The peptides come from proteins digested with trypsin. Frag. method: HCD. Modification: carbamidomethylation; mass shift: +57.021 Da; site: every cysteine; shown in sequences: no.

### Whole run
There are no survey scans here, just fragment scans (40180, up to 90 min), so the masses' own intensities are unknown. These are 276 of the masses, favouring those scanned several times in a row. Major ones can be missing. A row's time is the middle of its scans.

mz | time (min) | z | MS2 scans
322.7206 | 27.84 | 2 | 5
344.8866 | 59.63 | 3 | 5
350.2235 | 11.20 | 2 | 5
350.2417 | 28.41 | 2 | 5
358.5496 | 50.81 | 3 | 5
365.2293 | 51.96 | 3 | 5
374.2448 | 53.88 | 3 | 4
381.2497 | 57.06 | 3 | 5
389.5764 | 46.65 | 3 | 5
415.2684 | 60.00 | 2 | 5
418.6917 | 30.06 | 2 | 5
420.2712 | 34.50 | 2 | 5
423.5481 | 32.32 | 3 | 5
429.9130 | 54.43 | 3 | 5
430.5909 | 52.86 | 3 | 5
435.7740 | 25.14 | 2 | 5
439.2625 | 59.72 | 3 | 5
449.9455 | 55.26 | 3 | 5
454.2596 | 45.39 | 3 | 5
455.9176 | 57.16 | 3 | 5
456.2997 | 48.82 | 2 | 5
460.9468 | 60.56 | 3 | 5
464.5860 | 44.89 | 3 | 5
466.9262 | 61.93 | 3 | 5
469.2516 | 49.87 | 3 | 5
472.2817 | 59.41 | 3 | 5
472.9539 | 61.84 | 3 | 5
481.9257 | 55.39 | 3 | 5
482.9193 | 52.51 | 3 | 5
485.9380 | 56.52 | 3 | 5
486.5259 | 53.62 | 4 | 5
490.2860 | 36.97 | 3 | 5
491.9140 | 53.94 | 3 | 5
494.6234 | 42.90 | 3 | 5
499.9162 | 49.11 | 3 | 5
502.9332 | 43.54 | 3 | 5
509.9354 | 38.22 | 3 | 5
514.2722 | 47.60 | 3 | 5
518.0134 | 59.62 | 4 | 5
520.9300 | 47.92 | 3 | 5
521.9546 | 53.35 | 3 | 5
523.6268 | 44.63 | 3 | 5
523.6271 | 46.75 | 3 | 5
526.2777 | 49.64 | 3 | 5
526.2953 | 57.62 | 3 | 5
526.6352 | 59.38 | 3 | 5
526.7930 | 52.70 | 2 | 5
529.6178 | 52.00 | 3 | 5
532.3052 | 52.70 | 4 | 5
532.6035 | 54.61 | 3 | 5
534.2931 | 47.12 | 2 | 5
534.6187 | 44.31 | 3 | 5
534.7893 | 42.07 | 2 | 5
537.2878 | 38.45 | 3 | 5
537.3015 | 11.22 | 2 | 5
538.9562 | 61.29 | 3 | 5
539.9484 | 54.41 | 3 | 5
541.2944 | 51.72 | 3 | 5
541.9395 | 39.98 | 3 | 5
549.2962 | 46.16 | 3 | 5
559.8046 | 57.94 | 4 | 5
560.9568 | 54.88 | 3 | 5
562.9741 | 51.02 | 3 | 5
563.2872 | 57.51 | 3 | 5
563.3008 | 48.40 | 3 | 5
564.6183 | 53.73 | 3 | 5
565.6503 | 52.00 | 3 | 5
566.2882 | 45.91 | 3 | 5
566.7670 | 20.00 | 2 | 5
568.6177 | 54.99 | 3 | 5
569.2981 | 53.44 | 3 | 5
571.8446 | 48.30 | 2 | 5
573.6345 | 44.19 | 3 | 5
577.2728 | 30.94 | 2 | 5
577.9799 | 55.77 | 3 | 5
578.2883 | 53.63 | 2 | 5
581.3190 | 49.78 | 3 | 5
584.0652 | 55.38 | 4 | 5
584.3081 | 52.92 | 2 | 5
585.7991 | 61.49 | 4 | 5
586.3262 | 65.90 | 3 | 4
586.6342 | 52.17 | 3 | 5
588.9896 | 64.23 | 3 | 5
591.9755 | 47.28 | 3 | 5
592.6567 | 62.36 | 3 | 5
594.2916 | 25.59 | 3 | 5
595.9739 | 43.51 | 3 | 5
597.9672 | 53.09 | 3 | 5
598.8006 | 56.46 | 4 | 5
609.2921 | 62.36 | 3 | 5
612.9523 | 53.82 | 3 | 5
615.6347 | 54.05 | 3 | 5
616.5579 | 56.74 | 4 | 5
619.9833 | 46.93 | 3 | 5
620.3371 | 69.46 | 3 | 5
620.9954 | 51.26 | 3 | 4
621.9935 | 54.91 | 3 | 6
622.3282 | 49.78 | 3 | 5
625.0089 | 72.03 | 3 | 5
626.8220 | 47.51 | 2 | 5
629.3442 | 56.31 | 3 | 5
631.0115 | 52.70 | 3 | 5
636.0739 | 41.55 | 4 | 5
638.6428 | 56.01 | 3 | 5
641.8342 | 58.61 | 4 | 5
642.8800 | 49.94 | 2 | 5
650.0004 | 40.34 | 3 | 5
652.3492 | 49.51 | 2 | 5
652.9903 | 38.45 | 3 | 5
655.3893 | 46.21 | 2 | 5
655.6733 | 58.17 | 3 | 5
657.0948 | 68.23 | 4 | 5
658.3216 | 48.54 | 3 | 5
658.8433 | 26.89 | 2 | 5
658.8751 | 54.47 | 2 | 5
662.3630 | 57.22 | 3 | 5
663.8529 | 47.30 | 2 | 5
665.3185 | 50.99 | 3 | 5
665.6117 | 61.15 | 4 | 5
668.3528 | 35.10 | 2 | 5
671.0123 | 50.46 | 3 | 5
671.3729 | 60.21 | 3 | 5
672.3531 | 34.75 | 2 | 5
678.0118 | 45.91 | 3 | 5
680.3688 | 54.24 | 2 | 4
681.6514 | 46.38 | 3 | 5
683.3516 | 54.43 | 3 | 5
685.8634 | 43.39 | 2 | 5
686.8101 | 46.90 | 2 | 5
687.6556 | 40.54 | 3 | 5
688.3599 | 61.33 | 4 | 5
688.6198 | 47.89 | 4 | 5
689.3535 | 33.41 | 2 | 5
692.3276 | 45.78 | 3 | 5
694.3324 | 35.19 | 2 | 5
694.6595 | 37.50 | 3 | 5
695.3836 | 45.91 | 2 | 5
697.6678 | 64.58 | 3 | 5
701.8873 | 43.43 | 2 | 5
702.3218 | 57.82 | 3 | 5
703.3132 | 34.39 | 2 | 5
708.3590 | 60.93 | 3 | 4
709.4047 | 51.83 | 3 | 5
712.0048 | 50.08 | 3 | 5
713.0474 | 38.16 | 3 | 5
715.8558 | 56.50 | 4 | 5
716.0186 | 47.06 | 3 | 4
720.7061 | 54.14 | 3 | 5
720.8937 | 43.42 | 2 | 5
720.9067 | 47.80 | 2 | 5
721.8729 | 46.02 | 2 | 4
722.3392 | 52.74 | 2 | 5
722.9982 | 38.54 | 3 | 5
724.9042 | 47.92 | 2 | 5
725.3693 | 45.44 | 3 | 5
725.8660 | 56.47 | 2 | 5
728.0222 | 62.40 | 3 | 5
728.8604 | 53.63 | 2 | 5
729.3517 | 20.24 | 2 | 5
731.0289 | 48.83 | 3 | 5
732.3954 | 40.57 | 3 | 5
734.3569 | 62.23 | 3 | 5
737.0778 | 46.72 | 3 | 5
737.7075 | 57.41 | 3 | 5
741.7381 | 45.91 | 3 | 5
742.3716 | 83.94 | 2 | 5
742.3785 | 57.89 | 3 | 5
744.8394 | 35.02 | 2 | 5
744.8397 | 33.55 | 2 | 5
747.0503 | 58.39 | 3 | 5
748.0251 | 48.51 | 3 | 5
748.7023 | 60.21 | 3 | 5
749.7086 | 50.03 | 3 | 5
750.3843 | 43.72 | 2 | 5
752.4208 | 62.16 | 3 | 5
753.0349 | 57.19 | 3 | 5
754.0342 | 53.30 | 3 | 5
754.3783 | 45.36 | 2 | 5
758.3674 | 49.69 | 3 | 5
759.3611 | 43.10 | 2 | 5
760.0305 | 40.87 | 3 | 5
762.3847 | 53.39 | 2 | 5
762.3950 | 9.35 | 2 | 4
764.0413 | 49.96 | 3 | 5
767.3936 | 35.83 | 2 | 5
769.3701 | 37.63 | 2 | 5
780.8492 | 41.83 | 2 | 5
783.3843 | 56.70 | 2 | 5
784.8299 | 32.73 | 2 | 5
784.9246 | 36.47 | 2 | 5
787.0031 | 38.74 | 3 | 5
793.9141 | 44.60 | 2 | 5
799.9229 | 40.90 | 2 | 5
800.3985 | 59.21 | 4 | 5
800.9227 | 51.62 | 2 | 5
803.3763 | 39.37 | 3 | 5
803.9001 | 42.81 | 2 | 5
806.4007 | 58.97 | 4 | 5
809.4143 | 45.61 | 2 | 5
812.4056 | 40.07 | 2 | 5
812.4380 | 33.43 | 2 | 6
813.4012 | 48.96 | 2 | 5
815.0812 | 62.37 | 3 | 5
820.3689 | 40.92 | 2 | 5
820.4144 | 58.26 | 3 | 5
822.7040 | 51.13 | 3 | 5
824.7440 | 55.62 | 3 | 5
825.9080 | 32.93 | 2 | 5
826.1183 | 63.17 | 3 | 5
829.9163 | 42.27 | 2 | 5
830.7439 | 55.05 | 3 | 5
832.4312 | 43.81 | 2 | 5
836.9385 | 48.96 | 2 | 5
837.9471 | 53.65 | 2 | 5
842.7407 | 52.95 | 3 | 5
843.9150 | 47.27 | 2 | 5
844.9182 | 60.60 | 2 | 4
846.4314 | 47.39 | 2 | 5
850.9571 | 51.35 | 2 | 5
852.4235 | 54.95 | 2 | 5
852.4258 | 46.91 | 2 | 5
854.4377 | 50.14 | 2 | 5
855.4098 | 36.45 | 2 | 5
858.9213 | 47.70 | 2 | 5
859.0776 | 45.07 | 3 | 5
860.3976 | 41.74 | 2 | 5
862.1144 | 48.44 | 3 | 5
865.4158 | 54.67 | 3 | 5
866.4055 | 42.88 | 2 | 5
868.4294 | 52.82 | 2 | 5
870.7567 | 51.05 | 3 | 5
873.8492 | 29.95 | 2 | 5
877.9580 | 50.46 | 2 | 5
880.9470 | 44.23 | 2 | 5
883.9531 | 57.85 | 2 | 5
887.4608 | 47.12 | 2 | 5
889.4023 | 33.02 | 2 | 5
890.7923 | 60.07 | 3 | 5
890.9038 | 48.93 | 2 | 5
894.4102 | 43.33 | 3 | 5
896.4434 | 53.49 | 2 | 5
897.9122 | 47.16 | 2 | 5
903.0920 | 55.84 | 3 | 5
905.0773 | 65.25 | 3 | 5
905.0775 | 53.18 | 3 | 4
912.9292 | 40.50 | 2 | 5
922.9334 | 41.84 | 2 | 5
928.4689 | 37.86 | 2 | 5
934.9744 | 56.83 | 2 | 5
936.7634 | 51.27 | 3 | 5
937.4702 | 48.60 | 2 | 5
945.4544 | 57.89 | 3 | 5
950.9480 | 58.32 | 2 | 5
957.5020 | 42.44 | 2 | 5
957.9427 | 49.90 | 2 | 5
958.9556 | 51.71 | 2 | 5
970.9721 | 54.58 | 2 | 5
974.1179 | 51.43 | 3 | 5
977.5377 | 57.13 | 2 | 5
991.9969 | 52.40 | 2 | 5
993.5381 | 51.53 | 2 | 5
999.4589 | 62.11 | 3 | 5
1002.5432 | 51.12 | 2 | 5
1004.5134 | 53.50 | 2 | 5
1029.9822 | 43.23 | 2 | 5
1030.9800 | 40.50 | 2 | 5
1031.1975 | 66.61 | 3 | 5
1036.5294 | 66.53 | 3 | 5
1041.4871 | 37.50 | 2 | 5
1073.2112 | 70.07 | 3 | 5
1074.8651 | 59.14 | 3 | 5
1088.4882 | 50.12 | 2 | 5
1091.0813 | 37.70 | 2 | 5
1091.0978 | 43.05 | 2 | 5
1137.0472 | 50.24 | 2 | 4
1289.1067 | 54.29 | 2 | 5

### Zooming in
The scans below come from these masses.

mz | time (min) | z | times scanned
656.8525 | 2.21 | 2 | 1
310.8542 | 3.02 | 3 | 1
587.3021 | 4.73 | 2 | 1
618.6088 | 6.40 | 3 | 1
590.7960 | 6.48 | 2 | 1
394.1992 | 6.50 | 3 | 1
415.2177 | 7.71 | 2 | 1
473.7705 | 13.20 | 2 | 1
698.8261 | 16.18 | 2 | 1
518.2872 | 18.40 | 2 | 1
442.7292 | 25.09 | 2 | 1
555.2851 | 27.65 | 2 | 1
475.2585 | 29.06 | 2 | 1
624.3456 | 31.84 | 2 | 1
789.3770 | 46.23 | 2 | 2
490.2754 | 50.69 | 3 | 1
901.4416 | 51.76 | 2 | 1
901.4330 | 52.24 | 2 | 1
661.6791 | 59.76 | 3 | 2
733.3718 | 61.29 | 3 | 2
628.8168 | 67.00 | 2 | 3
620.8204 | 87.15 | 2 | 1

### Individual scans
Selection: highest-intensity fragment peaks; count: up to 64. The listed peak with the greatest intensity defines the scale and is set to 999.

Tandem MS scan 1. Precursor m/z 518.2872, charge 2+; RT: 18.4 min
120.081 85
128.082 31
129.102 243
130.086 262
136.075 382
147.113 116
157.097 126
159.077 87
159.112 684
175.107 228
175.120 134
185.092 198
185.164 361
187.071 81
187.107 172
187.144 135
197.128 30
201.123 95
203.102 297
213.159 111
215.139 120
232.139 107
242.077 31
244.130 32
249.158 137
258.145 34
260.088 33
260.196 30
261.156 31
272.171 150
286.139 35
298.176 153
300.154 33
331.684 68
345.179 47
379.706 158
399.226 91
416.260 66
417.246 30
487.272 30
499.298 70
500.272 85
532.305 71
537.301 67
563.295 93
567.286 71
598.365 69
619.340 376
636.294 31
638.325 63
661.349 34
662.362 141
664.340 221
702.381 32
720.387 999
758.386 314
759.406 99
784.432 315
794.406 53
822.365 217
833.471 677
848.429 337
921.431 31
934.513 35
Peaks accounted for: y1 +R = 175.120, y3 +IE = 417.246, y6 +TTT = 720.387, y7 +I = 833.471, y8 +T = 934.513, b2 +TT = 203.102, y6-H2O = 702.381, b2-H2O = 185.092, b3-H2O = 298.176, b4-H2O = 399.226, b5-H2O = 500.272, a2 = 175.107
Likeliest peptide: TTITTTIER, probability 90%

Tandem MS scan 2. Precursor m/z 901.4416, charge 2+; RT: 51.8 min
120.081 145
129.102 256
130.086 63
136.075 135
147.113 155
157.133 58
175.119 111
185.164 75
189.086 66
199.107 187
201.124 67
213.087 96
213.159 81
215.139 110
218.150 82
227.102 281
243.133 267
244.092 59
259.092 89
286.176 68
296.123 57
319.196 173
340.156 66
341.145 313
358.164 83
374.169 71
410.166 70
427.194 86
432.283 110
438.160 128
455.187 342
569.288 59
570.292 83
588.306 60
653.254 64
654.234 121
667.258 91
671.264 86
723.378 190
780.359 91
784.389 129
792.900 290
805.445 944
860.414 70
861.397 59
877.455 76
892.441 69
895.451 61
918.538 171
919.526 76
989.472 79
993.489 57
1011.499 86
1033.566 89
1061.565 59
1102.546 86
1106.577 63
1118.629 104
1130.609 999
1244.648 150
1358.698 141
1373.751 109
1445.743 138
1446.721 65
Peaks accounted for: y1 +K = 147.113, y2 +A = 218.150, y3 +T = 319.196, y4 +L = 432.283, y7 +PFE = 805.445, y8 +I = 918.538, y9 +D = 1033.566, y10 +P = 1130.609, y11 +N = 1244.648, y12 +N = 1358.698, y14++ +PE = 792.900, b6 = 671.264, y1-H2O = 129.102, y1-NH3 = 130.086, y2-NH3 = 201.124, y14-NH3++ = 784.389, b3-H2O = 296.123, b6-H2O = 653.254, b6-NH3 = 654.234, a2 = 189.086, internal TP = 199.107, internal PD = 213.087, internal LT = 215.139, internal PE = 227.102, internal EL = 243.133, internal EN = 244.092, internal LTA = 286.176, internal PEN = 341.145, internal PFE = 374.169, internal PENN = 455.187, internal PDIPF = 570.292, internal PFELT = 588.306, F immonium = 120.081
Likeliest peptide: DTPENNPDIPFELTAK picked at isotope +1, probability 99%

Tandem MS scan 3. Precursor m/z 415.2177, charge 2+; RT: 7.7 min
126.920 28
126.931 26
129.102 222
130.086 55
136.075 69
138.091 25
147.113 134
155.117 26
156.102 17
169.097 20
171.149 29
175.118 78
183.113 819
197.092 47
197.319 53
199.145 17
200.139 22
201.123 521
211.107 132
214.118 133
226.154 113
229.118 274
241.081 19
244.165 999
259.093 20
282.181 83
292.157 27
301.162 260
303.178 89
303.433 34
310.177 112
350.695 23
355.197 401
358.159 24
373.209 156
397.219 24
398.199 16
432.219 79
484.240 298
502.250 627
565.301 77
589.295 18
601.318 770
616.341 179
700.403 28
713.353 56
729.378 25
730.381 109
Peaks accounted for: y1 +K = 147.113, y2 +P = 244.165, y3 +E = 373.209, y4 +E = 502.250, y5 +V = 601.318, y5++ = 301.162, y6++ +V = 350.695, b2 +EV = 229.118, y1-H2O = 129.102, y1-NH3 = 130.086, y2-H2O = 226.154, y3-H2O = 355.197, y4-H2O = 484.240, y5-H2O++ = 292.157, b2-H2O = 211.107, b3-H2O = 310.177, a2 = 201.123, internal VV-CO = 171.149, internal VV = 199.145, internal EE-H2O = 241.081, internal EE = 259.093, internal VEE = 358.159
Likeliest peptide: EVVEEPK, probability 99%

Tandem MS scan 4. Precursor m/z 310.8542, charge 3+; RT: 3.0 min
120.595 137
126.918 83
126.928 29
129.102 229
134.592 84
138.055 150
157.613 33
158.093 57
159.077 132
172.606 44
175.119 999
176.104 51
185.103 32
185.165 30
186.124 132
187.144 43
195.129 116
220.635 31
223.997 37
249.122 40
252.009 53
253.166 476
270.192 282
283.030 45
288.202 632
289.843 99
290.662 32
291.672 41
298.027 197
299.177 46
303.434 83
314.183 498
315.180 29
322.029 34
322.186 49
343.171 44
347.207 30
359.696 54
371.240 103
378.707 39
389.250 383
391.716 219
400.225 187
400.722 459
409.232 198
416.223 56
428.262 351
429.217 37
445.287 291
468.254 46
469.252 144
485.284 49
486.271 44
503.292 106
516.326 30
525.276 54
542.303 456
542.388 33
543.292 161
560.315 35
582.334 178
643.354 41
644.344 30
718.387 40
Peaks accounted for: y1 +R = 175.119, y2 +I = 288.202, y3 +T = 389.250, y3++ = 195.129, y4 +N = 503.292, y5 +G = 560.315, y7++ +RT = 409.232, b2 +LR = 270.192, b3 +T = 371.240, b3++ = 186.124, b4 +G = 428.262, b5 +N = 542.303, b6 +T = 643.354, y1-NH3 = 158.093, y4-H2O = 485.284, y4-NH3 = 486.271, y5-NH3 = 543.292, y6-NH3 = 644.344, y7-H2O++ = 400.225, y7-NH3++ = 400.722, b2-NH3 = 253.166, b5-NH3 = 525.276, internal TG = 159.077, internal RTG = 315.180, internal RTGN = 429.217
Likeliest peptide: LRTGNTIR, probability 99%

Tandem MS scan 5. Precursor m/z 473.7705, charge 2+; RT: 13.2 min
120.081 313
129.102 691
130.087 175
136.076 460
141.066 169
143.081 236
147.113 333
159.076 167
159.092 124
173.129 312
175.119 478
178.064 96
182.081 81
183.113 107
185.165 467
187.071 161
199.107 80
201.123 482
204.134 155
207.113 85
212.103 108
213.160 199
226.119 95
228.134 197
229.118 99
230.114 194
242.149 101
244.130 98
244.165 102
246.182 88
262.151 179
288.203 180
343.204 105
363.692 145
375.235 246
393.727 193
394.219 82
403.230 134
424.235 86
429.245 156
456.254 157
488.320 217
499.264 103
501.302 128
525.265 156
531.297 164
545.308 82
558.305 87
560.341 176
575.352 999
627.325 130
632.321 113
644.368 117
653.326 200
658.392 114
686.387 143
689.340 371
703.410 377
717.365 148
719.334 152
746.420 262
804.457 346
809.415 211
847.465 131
Peaks accounted for: y1 +R = 175.119, y2 +S = 262.151, y3 +I = 375.235, y4 +I = 488.320, y5 +S = 575.352, y6 +Q = 703.410, y7 +T = 804.457, b2 +AA = 143.081, b3 +T = 244.130, y6-NH3 = 686.387, y6-H2O++ = 343.204, y7-H2O++ = 393.727, y7-NH3++ = 394.219, y8-H2O++ = 429.245, b3-H2O = 226.119
Likeliest peptide: AATQSIISR, probability 99%

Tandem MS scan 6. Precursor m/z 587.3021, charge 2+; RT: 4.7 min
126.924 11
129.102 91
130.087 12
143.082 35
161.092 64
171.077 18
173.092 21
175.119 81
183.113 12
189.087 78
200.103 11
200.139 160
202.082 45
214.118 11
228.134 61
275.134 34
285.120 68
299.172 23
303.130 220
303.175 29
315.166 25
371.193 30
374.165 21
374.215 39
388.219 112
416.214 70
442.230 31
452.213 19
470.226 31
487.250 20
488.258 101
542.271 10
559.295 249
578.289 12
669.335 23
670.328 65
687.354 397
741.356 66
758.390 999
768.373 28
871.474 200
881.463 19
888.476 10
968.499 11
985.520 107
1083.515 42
Peaks accounted for: y1 +R = 175.119, y2 +Q = 303.175, y3 +A = 374.215, y4 +N = 488.258, y5 +A = 559.295, y6 +Q = 687.354, y7 +A = 758.390, y8 +I = 871.474, y9 +N = 985.520, b2 +TS = 189.087, b3 +N = 303.130, b4 +I = 416.214, b5 +A = 487.250, y5-NH3 = 542.271, y6-NH3 = 670.328, y9-NH3 = 968.499, b2-H2O = 171.077, b3-H2O = 285.120, b5-NH3 = 470.226, a2 = 161.092, a3 = 275.134, a4 = 388.219, internal AQ = 200.103, internal NI-CO = 200.139, internal SN = 202.082, internal NI = 228.134, internal NIA = 299.172, internal SNI = 315.166
Likeliest peptide: TSNIAQANAQR, probability 99%

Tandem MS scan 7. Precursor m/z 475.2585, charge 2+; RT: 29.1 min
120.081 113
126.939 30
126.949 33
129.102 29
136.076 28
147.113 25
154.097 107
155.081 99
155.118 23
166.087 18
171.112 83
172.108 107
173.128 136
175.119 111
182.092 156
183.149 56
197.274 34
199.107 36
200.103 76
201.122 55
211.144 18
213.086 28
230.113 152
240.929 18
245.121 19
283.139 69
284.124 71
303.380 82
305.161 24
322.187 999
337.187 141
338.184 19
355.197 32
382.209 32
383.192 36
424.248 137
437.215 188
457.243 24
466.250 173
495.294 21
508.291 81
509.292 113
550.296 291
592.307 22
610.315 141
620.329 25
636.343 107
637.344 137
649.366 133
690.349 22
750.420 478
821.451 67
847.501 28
Peaks accounted for: y1 +R = 175.119, y2 +F = 322.187, y3 +D = 437.215, y4 +I = 550.296, y5 +V = 649.366, y6 +T = 750.420, y7 +A = 821.451, b2 +QA = 200.103, y2-NH3 = 305.161, b2-H2O = 182.092, b3-H2O = 283.139, b3-NH3 = 284.124, b4-H2O = 382.209, b4-NH3 = 383.192, b5-H2O = 495.294, b6-H2O = 610.315, a2 = 172.108, p-H2O++ = 466.250, internal TV-CO = 173.128, internal TV = 201.122, F immonium = 120.081
Likeliest peptide: QATVIDFR, probability 99%

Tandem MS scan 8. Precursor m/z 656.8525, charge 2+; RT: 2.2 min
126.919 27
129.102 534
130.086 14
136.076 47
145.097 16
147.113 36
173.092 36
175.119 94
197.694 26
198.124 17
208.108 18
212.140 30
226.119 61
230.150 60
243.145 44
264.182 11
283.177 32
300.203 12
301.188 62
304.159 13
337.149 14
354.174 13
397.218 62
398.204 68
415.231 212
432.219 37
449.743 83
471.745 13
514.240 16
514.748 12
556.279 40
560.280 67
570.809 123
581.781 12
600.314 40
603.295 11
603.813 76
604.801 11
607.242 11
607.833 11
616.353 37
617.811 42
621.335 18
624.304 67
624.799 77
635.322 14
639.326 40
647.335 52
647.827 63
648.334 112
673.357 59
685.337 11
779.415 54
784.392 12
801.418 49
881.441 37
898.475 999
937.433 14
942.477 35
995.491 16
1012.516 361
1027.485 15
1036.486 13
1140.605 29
Peaks accounted for: y1 +R = 175.119, y2 +E = 304.159, y3 +Q = 432.219, y4 +Q = 560.280, y5 +L = 673.357, y6 +Q = 801.418, y7 +P = 898.475, y7++ = 449.743, y8 +N = 1012.516, y9 +K = 1140.605, y9++ = 570.809, y10++ +T = 621.335, b2 +AT = 173.092, b3 +K = 301.188, b4 +N = 415.231, y6-NH3 = 784.392, y7-NH3 = 881.441, y8-NH3 = 995.491, b3-H2O = 283.177, b4-H2O = 397.218, b4-NH3 = 398.204, a2 = 145.097, p-NH3++ = 648.334, internal PQ-CO = 198.124, internal TK-H2O = 212.140, internal PQ = 226.119, internal TK = 230.150, internal KN = 243.145
Likeliest peptide: ATKNPQLQQER, probability 99%

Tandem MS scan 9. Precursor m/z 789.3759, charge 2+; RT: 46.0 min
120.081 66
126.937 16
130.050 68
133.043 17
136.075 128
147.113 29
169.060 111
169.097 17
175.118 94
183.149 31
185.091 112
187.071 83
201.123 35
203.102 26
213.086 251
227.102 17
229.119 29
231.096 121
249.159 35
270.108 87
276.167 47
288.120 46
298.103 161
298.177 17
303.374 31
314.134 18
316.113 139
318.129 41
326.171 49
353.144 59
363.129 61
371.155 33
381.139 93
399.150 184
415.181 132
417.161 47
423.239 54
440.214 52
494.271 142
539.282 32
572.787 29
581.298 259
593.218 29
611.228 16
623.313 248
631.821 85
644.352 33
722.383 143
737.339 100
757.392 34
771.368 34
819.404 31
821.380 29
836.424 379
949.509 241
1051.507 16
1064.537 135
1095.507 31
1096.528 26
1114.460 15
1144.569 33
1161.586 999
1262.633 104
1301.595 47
Peaks accounted for: y1 +R = 175.118, y2 +T = 276.167, y4 +AF = 494.271, y5 +E = 623.313, y6 +V = 722.383, y7 +N = 836.424, y8 +I = 949.509, y9 +D = 1064.537, y10 +P = 1161.586, y10++ = 581.298, y11 +T = 1262.633, y11++ = 631.821, b2 +EG = 187.071, b3 +E = 316.113, b4 +T = 417.161, y7-NH3 = 819.404, y10-NH3 = 1144.569, y10-NH3++ = 572.787, b2-H2O = 169.060, b3-H2O = 298.103, b4-H2O = 399.150, b6-H2O = 611.228, a3 = 288.120, internal PD-CO = 185.091, internal DI-CO = 201.123, internal ET-CO = 203.102, internal PD = 213.086, internal DI = 229.119, internal ET = 231.096, internal TPD = 314.134, internal PDI = 326.171, internal PDIN = 440.214, internal PDINV = 539.282, F immonium = 120.081
Likeliest peptide: EGETPDINVEAFTR, probability 99%

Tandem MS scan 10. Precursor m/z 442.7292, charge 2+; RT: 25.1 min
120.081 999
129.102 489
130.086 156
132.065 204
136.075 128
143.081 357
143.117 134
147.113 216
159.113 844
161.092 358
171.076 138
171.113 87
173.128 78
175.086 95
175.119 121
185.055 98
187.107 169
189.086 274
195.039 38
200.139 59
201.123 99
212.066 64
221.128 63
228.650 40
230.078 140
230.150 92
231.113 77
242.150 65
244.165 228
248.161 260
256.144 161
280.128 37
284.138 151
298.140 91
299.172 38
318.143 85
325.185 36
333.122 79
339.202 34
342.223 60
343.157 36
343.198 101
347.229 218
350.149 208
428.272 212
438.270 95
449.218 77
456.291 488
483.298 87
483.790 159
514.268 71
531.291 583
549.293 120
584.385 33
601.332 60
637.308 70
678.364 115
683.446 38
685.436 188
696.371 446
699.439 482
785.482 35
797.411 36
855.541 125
Peaks accounted for: y1 +K = 147.113, y2 +T = 248.161, y3 +V = 347.229, y5 +YW = 696.371, y6 +T = 797.411, b2 +ST = 189.086, y1-H2O = 129.102, y1-NH3 = 130.086, y2-H2O = 230.150, y5-H2O = 678.364, b2-H2O = 171.076, a2 = 161.092, internal YWV = 449.218, Y immonium = 136.075
Likeliest peptide: STYWVTK, probability 85%

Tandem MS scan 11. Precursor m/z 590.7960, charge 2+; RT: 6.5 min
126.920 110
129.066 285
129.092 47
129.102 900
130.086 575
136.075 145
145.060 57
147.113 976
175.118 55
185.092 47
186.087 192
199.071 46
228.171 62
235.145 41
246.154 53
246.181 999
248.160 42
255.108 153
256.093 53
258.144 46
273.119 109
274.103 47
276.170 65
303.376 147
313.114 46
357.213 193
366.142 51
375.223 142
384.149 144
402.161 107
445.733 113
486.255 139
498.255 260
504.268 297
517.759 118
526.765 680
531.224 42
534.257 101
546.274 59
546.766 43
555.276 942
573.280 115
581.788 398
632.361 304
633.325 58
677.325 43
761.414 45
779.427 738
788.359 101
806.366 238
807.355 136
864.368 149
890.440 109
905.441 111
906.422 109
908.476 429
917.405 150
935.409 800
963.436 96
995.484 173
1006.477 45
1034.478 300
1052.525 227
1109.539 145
Peaks accounted for: y1 +K = 147.113, y2 +V = 246.181, y3 +E = 375.223, y4 +E = 504.268, y5 +K = 632.361, y6 +F = 779.427, y7 +E = 908.476, y8++ +S = 498.255, y9 +G = 1052.525, y9++ = 526.765, y10 +G = 1109.539, y10++ = 555.276, b2 +AG = 129.066, b3 +G = 186.087, b4 +S = 273.119, b5 +E = 402.161, b7 +FK = 677.325, b8 +E = 806.366, b9 +E = 935.409, b10 +V = 1034.478, y1-H2O = 129.102, y1-NH3 = 130.086, y2-H2O = 228.171, y3-H2O = 357.213, y4-H2O = 486.255, y6-H2O = 761.414, y7-H2O++ = 445.733, y9-H2O++ = 517.759, y10-H2O++ = 546.274, y10-NH3++ = 546.766, b4-H2O = 255.108, b5-H2O = 384.149, b6-H2O = 531.224, b8-H2O = 788.359, b9-H2O = 917.405, a10 = 1006.477, p-H2O++ = 581.788, internal GS = 145.060, internal GSE-H2O = 256.093, internal KE = 258.144, internal GSE = 274.103, internal FK = 276.170, internal EFKE = 534.257
Likeliest peptide: AGGSEFKEEVK, probability 99%

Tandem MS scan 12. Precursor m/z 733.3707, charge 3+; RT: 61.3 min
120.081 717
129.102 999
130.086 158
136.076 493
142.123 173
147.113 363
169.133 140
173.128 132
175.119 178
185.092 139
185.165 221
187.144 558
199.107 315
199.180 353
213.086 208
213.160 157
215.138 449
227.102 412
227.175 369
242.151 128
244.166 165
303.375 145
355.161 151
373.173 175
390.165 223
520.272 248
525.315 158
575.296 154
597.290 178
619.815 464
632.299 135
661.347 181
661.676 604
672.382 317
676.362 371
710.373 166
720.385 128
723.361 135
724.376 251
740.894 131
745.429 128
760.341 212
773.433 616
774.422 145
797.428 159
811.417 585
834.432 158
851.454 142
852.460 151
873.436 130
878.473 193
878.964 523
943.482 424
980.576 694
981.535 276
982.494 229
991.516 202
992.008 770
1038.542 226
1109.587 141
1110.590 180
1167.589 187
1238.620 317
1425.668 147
Peaks accounted for: y1 +K = 147.113, y5 = 597.290, y6 +I = 710.373, y7 +T = 811.417, y13 = 1425.668, b5 = 525.315, b6 +F = 672.382, b7 +T = 773.433, y1-H2O = 129.102, y1-NH3 = 130.086, F immonium = 120.081
Likeliest peptide: RAPVTFTPDSDSITIDFTSK, probability 90%

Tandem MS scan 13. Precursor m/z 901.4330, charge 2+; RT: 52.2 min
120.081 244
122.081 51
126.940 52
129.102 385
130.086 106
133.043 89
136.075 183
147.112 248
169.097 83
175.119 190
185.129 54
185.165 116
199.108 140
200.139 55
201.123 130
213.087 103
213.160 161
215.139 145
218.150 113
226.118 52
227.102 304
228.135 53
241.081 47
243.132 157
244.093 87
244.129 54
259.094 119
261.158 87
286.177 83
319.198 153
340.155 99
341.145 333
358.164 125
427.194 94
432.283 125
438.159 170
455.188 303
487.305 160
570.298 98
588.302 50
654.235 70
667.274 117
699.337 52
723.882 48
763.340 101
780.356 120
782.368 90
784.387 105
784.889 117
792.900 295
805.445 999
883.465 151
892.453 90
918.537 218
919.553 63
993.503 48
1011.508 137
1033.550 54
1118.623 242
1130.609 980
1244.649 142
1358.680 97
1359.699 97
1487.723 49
Peaks accounted for: y1 +K = 147.112, y2 +A = 218.150, y3 +T = 319.198, y4 +L = 432.283, y7 +PFE = 805.445, y8 +I = 918.537, y9 +D = 1033.550, y10 +P = 1130.609, y11 +N = 1244.649, y12 +N = 1358.680, y13 +E = 1487.723, y14++ +P = 792.900, y1-H2O = 129.102, y1-NH3 = 130.086, y2-H2O = 200.139, y2-NH3 = 201.123, y14-NH3++ = 784.387, b6-NH3 = 654.235, internal TP = 199.108, internal PD = 213.087, internal LT = 215.139, internal PE = 227.102, internal EL = 243.132, internal EN = 244.093, internal LTA = 286.177, internal PEN = 341.145, internal PENN = 455.188, internal PFELT = 588.302, internal PDIPFE = 699.337, F immonium = 120.081, y14-NH3++ M+1 = 784.889
Likeliest peptide: DTPENNPDIPFELTAK picked at isotope +1, probability 99%

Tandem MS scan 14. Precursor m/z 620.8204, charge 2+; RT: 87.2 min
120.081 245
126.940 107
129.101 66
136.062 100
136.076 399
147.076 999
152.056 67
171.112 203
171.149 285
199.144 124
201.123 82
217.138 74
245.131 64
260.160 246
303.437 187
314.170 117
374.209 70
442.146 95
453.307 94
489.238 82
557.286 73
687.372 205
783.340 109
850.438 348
Peaks accounted for: y2 +GA = 147.076, y3 +I = 260.160, b2 +VV = 199.144, b3 +D = 314.170, b6 +LLM[Oxidation] = 687.372, b7 +Y = 850.438, a2 = 171.149, internal IG = 171.112, internal MI-CO = 217.138, internal MI = 245.131, internal LLM[Oxidation] = 374.209, internal M[Oxidation]YM = 442.146, internal DLLM[Oxidation] = 489.238, Y immonium = 136.076
Likeliest peptide: VVDLLM[Oxidation]YMIGA, probability 99%

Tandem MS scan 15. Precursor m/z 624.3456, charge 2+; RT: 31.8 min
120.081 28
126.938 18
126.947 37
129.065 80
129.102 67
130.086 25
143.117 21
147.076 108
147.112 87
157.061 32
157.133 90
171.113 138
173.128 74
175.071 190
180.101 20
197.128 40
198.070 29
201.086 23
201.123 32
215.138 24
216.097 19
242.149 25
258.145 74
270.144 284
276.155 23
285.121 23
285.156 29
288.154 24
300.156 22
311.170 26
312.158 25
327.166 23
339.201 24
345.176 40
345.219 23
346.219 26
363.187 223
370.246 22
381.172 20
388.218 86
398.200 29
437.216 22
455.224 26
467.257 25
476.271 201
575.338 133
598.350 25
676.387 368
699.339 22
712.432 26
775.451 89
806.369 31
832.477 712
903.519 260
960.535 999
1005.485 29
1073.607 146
Peaks accounted for: y1 +K = 147.112, y2 +E = 276.155, y3 +S = 363.187, y4 +L = 476.271, y5 +V = 575.338, y6 +T = 676.387, y7 +V = 775.451, y8 +G = 832.477, y9 +A = 903.519, y10 +G = 960.535, b2 +SS = 175.071, b3 +L = 288.154, b4 +G = 345.176, y1-H2O = 129.102, y1-NH3 = 130.086, y2-H2O = 258.145, b2-H2O = 157.061, b3-H2O = 270.144, b4-H2O = 327.166, b5-H2O = 398.200, b6-H2O = 455.224, a2 = 147.076, internal GA = 129.065, internal LG-CO = 143.117, internal LG = 171.113, internal SL-CO = 173.128, internal SL = 201.123, internal LGA = 242.149, internal GAGV = 285.156
Likeliest peptide: SSLGAGVTVLSEK, probability 99%

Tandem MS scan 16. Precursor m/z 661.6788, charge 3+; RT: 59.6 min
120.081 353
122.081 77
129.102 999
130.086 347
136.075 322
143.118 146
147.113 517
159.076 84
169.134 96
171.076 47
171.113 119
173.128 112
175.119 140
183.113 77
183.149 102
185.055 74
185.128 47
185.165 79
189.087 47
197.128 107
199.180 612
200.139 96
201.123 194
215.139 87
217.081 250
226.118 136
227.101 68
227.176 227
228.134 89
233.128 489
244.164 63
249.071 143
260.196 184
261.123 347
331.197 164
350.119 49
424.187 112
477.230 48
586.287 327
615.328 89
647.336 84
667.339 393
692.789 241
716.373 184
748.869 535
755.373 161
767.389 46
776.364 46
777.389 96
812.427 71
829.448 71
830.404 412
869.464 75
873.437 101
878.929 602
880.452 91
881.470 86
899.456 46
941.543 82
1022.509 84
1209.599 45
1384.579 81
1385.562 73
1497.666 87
Peaks accounted for: y1 +K = 147.113, y2 +L = 260.196, y11++ = 667.339, y12++ +Y = 748.869, y13++ +Y = 830.404, y14++ +P = 878.929, y14+++ = 586.287, b2 +LL = 227.176, y1-H2O = 129.102, y1-NH3 = 130.086, a2 = 199.180, internal PYY = 424.187, Y immonium = 136.075
Likeliest peptide: LLPYYPYRDDGEQILK, probability 90%

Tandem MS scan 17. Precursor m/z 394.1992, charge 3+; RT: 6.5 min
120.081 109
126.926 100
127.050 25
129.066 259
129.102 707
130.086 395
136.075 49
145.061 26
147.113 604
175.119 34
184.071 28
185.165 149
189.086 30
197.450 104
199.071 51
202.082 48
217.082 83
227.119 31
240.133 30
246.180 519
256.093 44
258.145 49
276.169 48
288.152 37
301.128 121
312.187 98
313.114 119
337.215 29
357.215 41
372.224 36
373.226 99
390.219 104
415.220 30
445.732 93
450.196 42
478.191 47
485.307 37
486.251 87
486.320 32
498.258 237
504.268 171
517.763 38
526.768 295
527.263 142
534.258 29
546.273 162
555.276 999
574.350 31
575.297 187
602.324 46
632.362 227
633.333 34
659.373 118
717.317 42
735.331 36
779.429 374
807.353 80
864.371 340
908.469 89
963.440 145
The same neutral mass as scan 11, at another charge and at about the same time. Shared peaks include that scan's y2, y4, y5, y6, y7, y8++, y9++ and y10++.
Peaks accounted for: y1 +K = 147.113, y2 +V = 246.180, y4 +EE = 504.268, y5 +K = 632.362, y6 +F = 779.429, y6++ = 390.219, y7 +E = 908.469, y8++ +S = 498.258, y9++ +G = 526.768, y10++ +G = 555.276, b2 +AG = 129.066, y1-H2O = 129.102, y1-NH3 = 130.086, y3-H2O = 357.215, y4-H2O = 486.251, y7-H2O++ = 445.732, y9-H2O++ = 517.763, y10-H2O++ = 546.273, internal GS-H2O = 127.050, internal GS = 145.061, internal GGS-H2O = 184.071, internal SE-CO = 189.086, internal SE-H2O = 199.071, internal GGS = 202.082, internal SE = 217.082, internal KE-H2O = 240.133, internal KE = 258.145, internal FK = 276.169, internal EFKE = 534.258, F immonium = 120.081
Likeliest peptide: AGGSEFKEEVK, probability 99%

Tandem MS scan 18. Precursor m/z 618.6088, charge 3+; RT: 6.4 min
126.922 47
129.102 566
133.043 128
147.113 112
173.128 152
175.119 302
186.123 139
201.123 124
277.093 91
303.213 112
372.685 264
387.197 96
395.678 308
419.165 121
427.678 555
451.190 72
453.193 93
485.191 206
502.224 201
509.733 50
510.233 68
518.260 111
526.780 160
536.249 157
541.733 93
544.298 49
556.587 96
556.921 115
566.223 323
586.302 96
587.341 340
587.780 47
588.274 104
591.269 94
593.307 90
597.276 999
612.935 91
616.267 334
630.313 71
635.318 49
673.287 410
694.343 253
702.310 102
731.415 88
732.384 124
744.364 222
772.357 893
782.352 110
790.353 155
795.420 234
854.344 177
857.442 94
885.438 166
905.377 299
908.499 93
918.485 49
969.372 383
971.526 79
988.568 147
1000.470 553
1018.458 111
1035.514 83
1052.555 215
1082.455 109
Peaks accounted for: y1 +R = 175.119, y3 +M[Oxidation]E = 451.190, y4 +D = 566.223, y6 +CK = 854.344, y6++ = 427.678, y7 +D = 969.372, y7++ = 485.191, y8 +I = 1082.455, y8++ = 541.733, y9++ +V = 591.269, y14+++ = 556.587, b6 = 616.267, b7 +G = 673.287, b8 +V = 772.357, b9 +I = 885.438, b10 +D = 1000.470, b13++ +CKD = 702.310, y3-CH4SO = 387.197, y4-CH4SO = 502.224, y6-CH4SO = 790.353, y6-CH4SO++ = 395.678, y6-NH3++ = 419.165, y7-CH4SO = 905.377, y7-CH4SO++ = 453.193, y8-CH4SO = 1018.458, y8-CH4SO++ = 509.733, a6 = 588.274, a8 = 744.364, a9 = 857.442, p-CH4SO+++ = 597.276, p-NH3+++ = 612.935, C(cam) immonium = 133.043, y14+++ M+1 = 556.921
Likeliest peptide: ADRTGDGVIDCKDM[Oxidation]ER, probability 99%

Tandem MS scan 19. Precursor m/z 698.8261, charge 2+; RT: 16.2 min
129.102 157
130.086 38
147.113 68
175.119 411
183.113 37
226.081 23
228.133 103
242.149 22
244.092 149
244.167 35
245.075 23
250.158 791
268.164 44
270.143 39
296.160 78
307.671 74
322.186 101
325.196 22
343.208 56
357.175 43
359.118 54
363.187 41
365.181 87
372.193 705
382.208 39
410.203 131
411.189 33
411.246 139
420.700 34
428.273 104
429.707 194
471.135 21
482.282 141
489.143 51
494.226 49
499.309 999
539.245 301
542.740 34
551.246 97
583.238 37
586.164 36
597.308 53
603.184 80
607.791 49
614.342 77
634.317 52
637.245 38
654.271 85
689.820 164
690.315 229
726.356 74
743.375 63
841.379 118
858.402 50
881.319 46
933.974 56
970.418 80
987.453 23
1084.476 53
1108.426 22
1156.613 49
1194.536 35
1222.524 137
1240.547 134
Peaks accounted for: y1 +R = 175.119, y3 +PR = 428.273, y4 +A = 499.309, y5 +D = 614.342, y6 +E = 743.375, y6++ = 372.193, y7 +D = 858.402, y7++ = 429.707, y8 +E = 987.453, y8++ = 494.226, y9++ +N = 551.246, y10++ +L = 607.791, b3 +[Gln->pyro-Glu]-QAL = 296.160, b4 +N = 410.203, b5 +E = 539.245, b6 +D = 654.271, b11 = 1222.524, y3-NH3 = 411.246, y4-NH3 = 482.282, y5-NH3 = 597.308, y6-NH3 = 726.356, y6-H2O++ = 363.187, y7-NH3 = 841.379, y7-H2O++ = 420.700, y8-NH3 = 970.418, y9-NH3++ = 542.740, b6-NH3 = 637.245, b8-NH3 = 881.319, a3 = 268.164, a4 = 382.208, a11 = 1194.536, p-H2O++ = 689.820, p-NH3++ = 690.315, internal NE-H2O = 226.081, internal LN = 228.133, internal NE = 244.092, internal ED = 245.075, internal APR = 325.196, internal LNE = 357.175, internal NED = 359.118, internal EDED = 489.143
Likeliest peptide: [Gln->pyro-Glu]-QALNEDEDAPRR, probability 99%

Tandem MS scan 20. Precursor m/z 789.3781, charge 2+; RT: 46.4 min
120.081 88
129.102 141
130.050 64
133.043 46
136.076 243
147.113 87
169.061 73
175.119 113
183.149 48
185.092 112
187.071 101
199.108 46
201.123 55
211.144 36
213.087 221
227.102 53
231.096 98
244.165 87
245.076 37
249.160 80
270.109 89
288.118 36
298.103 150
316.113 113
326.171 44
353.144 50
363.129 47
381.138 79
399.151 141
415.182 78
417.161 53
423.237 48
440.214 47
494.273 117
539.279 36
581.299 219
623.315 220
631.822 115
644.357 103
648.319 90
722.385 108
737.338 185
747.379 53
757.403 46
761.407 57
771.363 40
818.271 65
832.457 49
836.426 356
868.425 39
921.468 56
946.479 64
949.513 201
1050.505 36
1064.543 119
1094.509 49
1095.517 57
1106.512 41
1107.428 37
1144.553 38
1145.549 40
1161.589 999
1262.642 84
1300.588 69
The same precursor as scan 9 and at about the same time. Recurring here: that scan's y6, y7, y8, y9, y10, y10++, y11 and y11++.
Peaks accounted for: y1 +R = 175.119, y3 +FT = 423.237, y4 +A = 494.273, y5 +E = 623.315, y6 +V = 722.385, y7 +N = 836.426, y8 +I = 949.513, y9 +D = 1064.543, y10 +P = 1161.589, y10++ = 581.299, y11 +T = 1262.642, y11++ = 631.822, b2 +EG = 187.071, b3 +E = 316.113, b4 +T = 417.161, y10-NH3 = 1144.553, b2-H2O = 169.061, b3-H2O = 298.103, b4-H2O = 399.151, a3 = 288.118, internal PD-CO = 185.092, internal TP = 199.108, internal PD = 213.087, internal ET = 231.096, internal PDI = 326.171, internal PDIN = 440.214, internal PDINV = 539.279, F immonium = 120.081, y10-NH3 M+1 = 1145.549
Likeliest peptide: EGETPDINVEAFTR, probability 99%

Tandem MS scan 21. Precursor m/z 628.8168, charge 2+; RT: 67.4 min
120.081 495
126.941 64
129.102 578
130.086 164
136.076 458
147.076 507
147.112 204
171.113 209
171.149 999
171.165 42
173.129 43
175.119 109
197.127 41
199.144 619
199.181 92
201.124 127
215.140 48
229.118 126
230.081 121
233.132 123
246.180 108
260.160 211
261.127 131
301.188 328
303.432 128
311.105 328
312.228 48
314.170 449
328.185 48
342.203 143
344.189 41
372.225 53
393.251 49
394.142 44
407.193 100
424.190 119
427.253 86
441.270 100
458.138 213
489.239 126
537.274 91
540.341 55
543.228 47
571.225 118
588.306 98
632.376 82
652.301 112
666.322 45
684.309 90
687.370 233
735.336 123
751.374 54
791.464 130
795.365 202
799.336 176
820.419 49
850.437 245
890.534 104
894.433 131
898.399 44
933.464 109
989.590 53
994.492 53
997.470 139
Compared with scan 14, this peptide measures about 15.99 Da heavier. Shared peaks include that scan's b2, b3, b6, b7, y2 and y3.
Peaks accounted for: y2 +GA = 147.076, y3 +I = 260.160, y4 +M[Oxidation] = 407.193, b2 +VV = 199.144, b3 +D = 314.170, b4 +L = 427.253, b5 +L = 540.341, b6 +M[Oxidation] = 687.370, b7 +Y = 850.437, b8 +M[Oxidation] = 997.470, y9-CH4SO = 994.492, a2 = 171.149, internal VDL = 328.185, internal DLL = 342.203, internal LM[Oxidation]Y = 424.190, internal VDLL = 441.270, internal M[Oxidation]YM[Oxidation] = 458.138, internal DLLM[Oxidation] = 489.239, internal LLM[Oxidation]Y = 537.274, internal LM[Oxidation]YM[Oxidation] = 571.225, Y immonium = 136.076
Likeliest peptide: VVDLLM[Oxidation]YM[Oxidation]IGA, probability 99%

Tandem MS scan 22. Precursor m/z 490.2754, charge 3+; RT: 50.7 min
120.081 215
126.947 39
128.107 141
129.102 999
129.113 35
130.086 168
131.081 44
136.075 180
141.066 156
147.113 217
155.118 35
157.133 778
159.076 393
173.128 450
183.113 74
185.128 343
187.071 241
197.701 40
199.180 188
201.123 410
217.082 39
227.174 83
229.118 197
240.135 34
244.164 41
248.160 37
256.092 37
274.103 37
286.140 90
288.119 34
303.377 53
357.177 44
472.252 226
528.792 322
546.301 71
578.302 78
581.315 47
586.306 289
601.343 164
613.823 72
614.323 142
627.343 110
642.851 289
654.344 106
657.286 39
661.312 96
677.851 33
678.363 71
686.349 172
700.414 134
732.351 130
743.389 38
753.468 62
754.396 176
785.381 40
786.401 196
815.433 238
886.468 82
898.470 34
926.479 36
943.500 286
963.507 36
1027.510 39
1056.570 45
Peaks accounted for: y1 +K = 147.113, y5 = 601.343, y6 +V = 700.414, y7 +D = 815.433, y8 +A = 886.468, y9 +G = 943.500, y9++ = 472.252, y10 +L = 1056.570, y10++ = 528.792, y11++ +D = 586.306, y12++ +L = 642.851, b2 +AL = 185.128, y1-H2O = 129.102, y1-NH3 = 130.086, y9-NH3 = 926.479, a2 = 157.133, internal DLG = 286.140, internal DLGA = 357.177, R immonium = 129.113
Likeliest peptide: ALLDLGADVNRPSK, probability 99%

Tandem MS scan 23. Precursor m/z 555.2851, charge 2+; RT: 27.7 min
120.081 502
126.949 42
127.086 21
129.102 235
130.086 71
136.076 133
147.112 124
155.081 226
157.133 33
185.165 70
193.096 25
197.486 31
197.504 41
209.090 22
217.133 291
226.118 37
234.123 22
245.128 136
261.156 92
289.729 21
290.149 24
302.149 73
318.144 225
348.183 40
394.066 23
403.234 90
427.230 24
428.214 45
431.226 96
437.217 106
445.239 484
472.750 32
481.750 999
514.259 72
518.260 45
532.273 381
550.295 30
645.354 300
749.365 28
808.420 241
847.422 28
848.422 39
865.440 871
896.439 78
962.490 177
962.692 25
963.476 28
Peaks accounted for: y1 +K = 147.112, y2 +N = 261.156, y3 +S = 348.183, y4 +P = 445.239, y5 +S = 532.273, y6 +L = 645.354, y7 +Y = 808.420, y8 +G = 865.440, y9 +P = 962.490, y9++ = 481.750, b2 +FP = 245.128, b3 +G = 302.149, y1-H2O = 129.102, y1-NH3 = 130.086, y4-H2O = 427.230, y4-NH3 = 428.214, y5-H2O = 514.259, y8-H2O = 847.422, y8-NH3 = 848.422, y9-H2O++ = 472.750, a2 = 217.133, internal PG-CO = 127.086, internal PG = 155.081, internal PGY = 318.144, internal PGYL = 431.226, internal PGYLS = 518.260, F immonium = 120.081, Y immonium = 136.076
Likeliest peptide: FPGYLSPSNK, probability 99%

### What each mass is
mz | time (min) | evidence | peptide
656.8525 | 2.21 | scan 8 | ATKNPQLQQER
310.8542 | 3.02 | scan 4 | LRTGNTIR
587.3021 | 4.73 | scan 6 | TSNIAQANAQR
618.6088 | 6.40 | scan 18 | ADRTGDGVIDCKDM[Oxidation]ER
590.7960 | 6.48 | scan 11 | AGGSEFKEEVK
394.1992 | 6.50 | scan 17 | AGGSEFKEEVK
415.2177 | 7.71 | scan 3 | EVVEEPK
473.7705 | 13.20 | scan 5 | AATQSIISR
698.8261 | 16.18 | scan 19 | [Gln->pyro-Glu]-QALNEDEDAPRR
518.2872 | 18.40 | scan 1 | TTITTTIER
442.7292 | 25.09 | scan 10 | STYWVTK
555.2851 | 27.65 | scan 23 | FPGYLSPSNK
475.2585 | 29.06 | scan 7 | QATVIDFR
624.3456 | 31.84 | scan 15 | SSLGAGVTVLSEK
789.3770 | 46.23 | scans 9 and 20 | EGETPDINVEAFTR
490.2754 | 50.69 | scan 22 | ALLDLGADVNRPSK
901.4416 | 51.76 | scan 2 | DTPENNPDIPFELTAK picked at isotope +1
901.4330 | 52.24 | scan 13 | DTPENNPDIPFELTAK picked at isotope +1
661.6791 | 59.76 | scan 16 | LLPYYPYRDDGEQILK
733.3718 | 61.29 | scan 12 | RAPVTFTPDSDSITIDFTSK
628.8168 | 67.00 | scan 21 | VVDLLM[Oxidation]YM[Oxidation]IGA
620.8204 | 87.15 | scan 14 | VVDLLM[Oxidation]YMIGA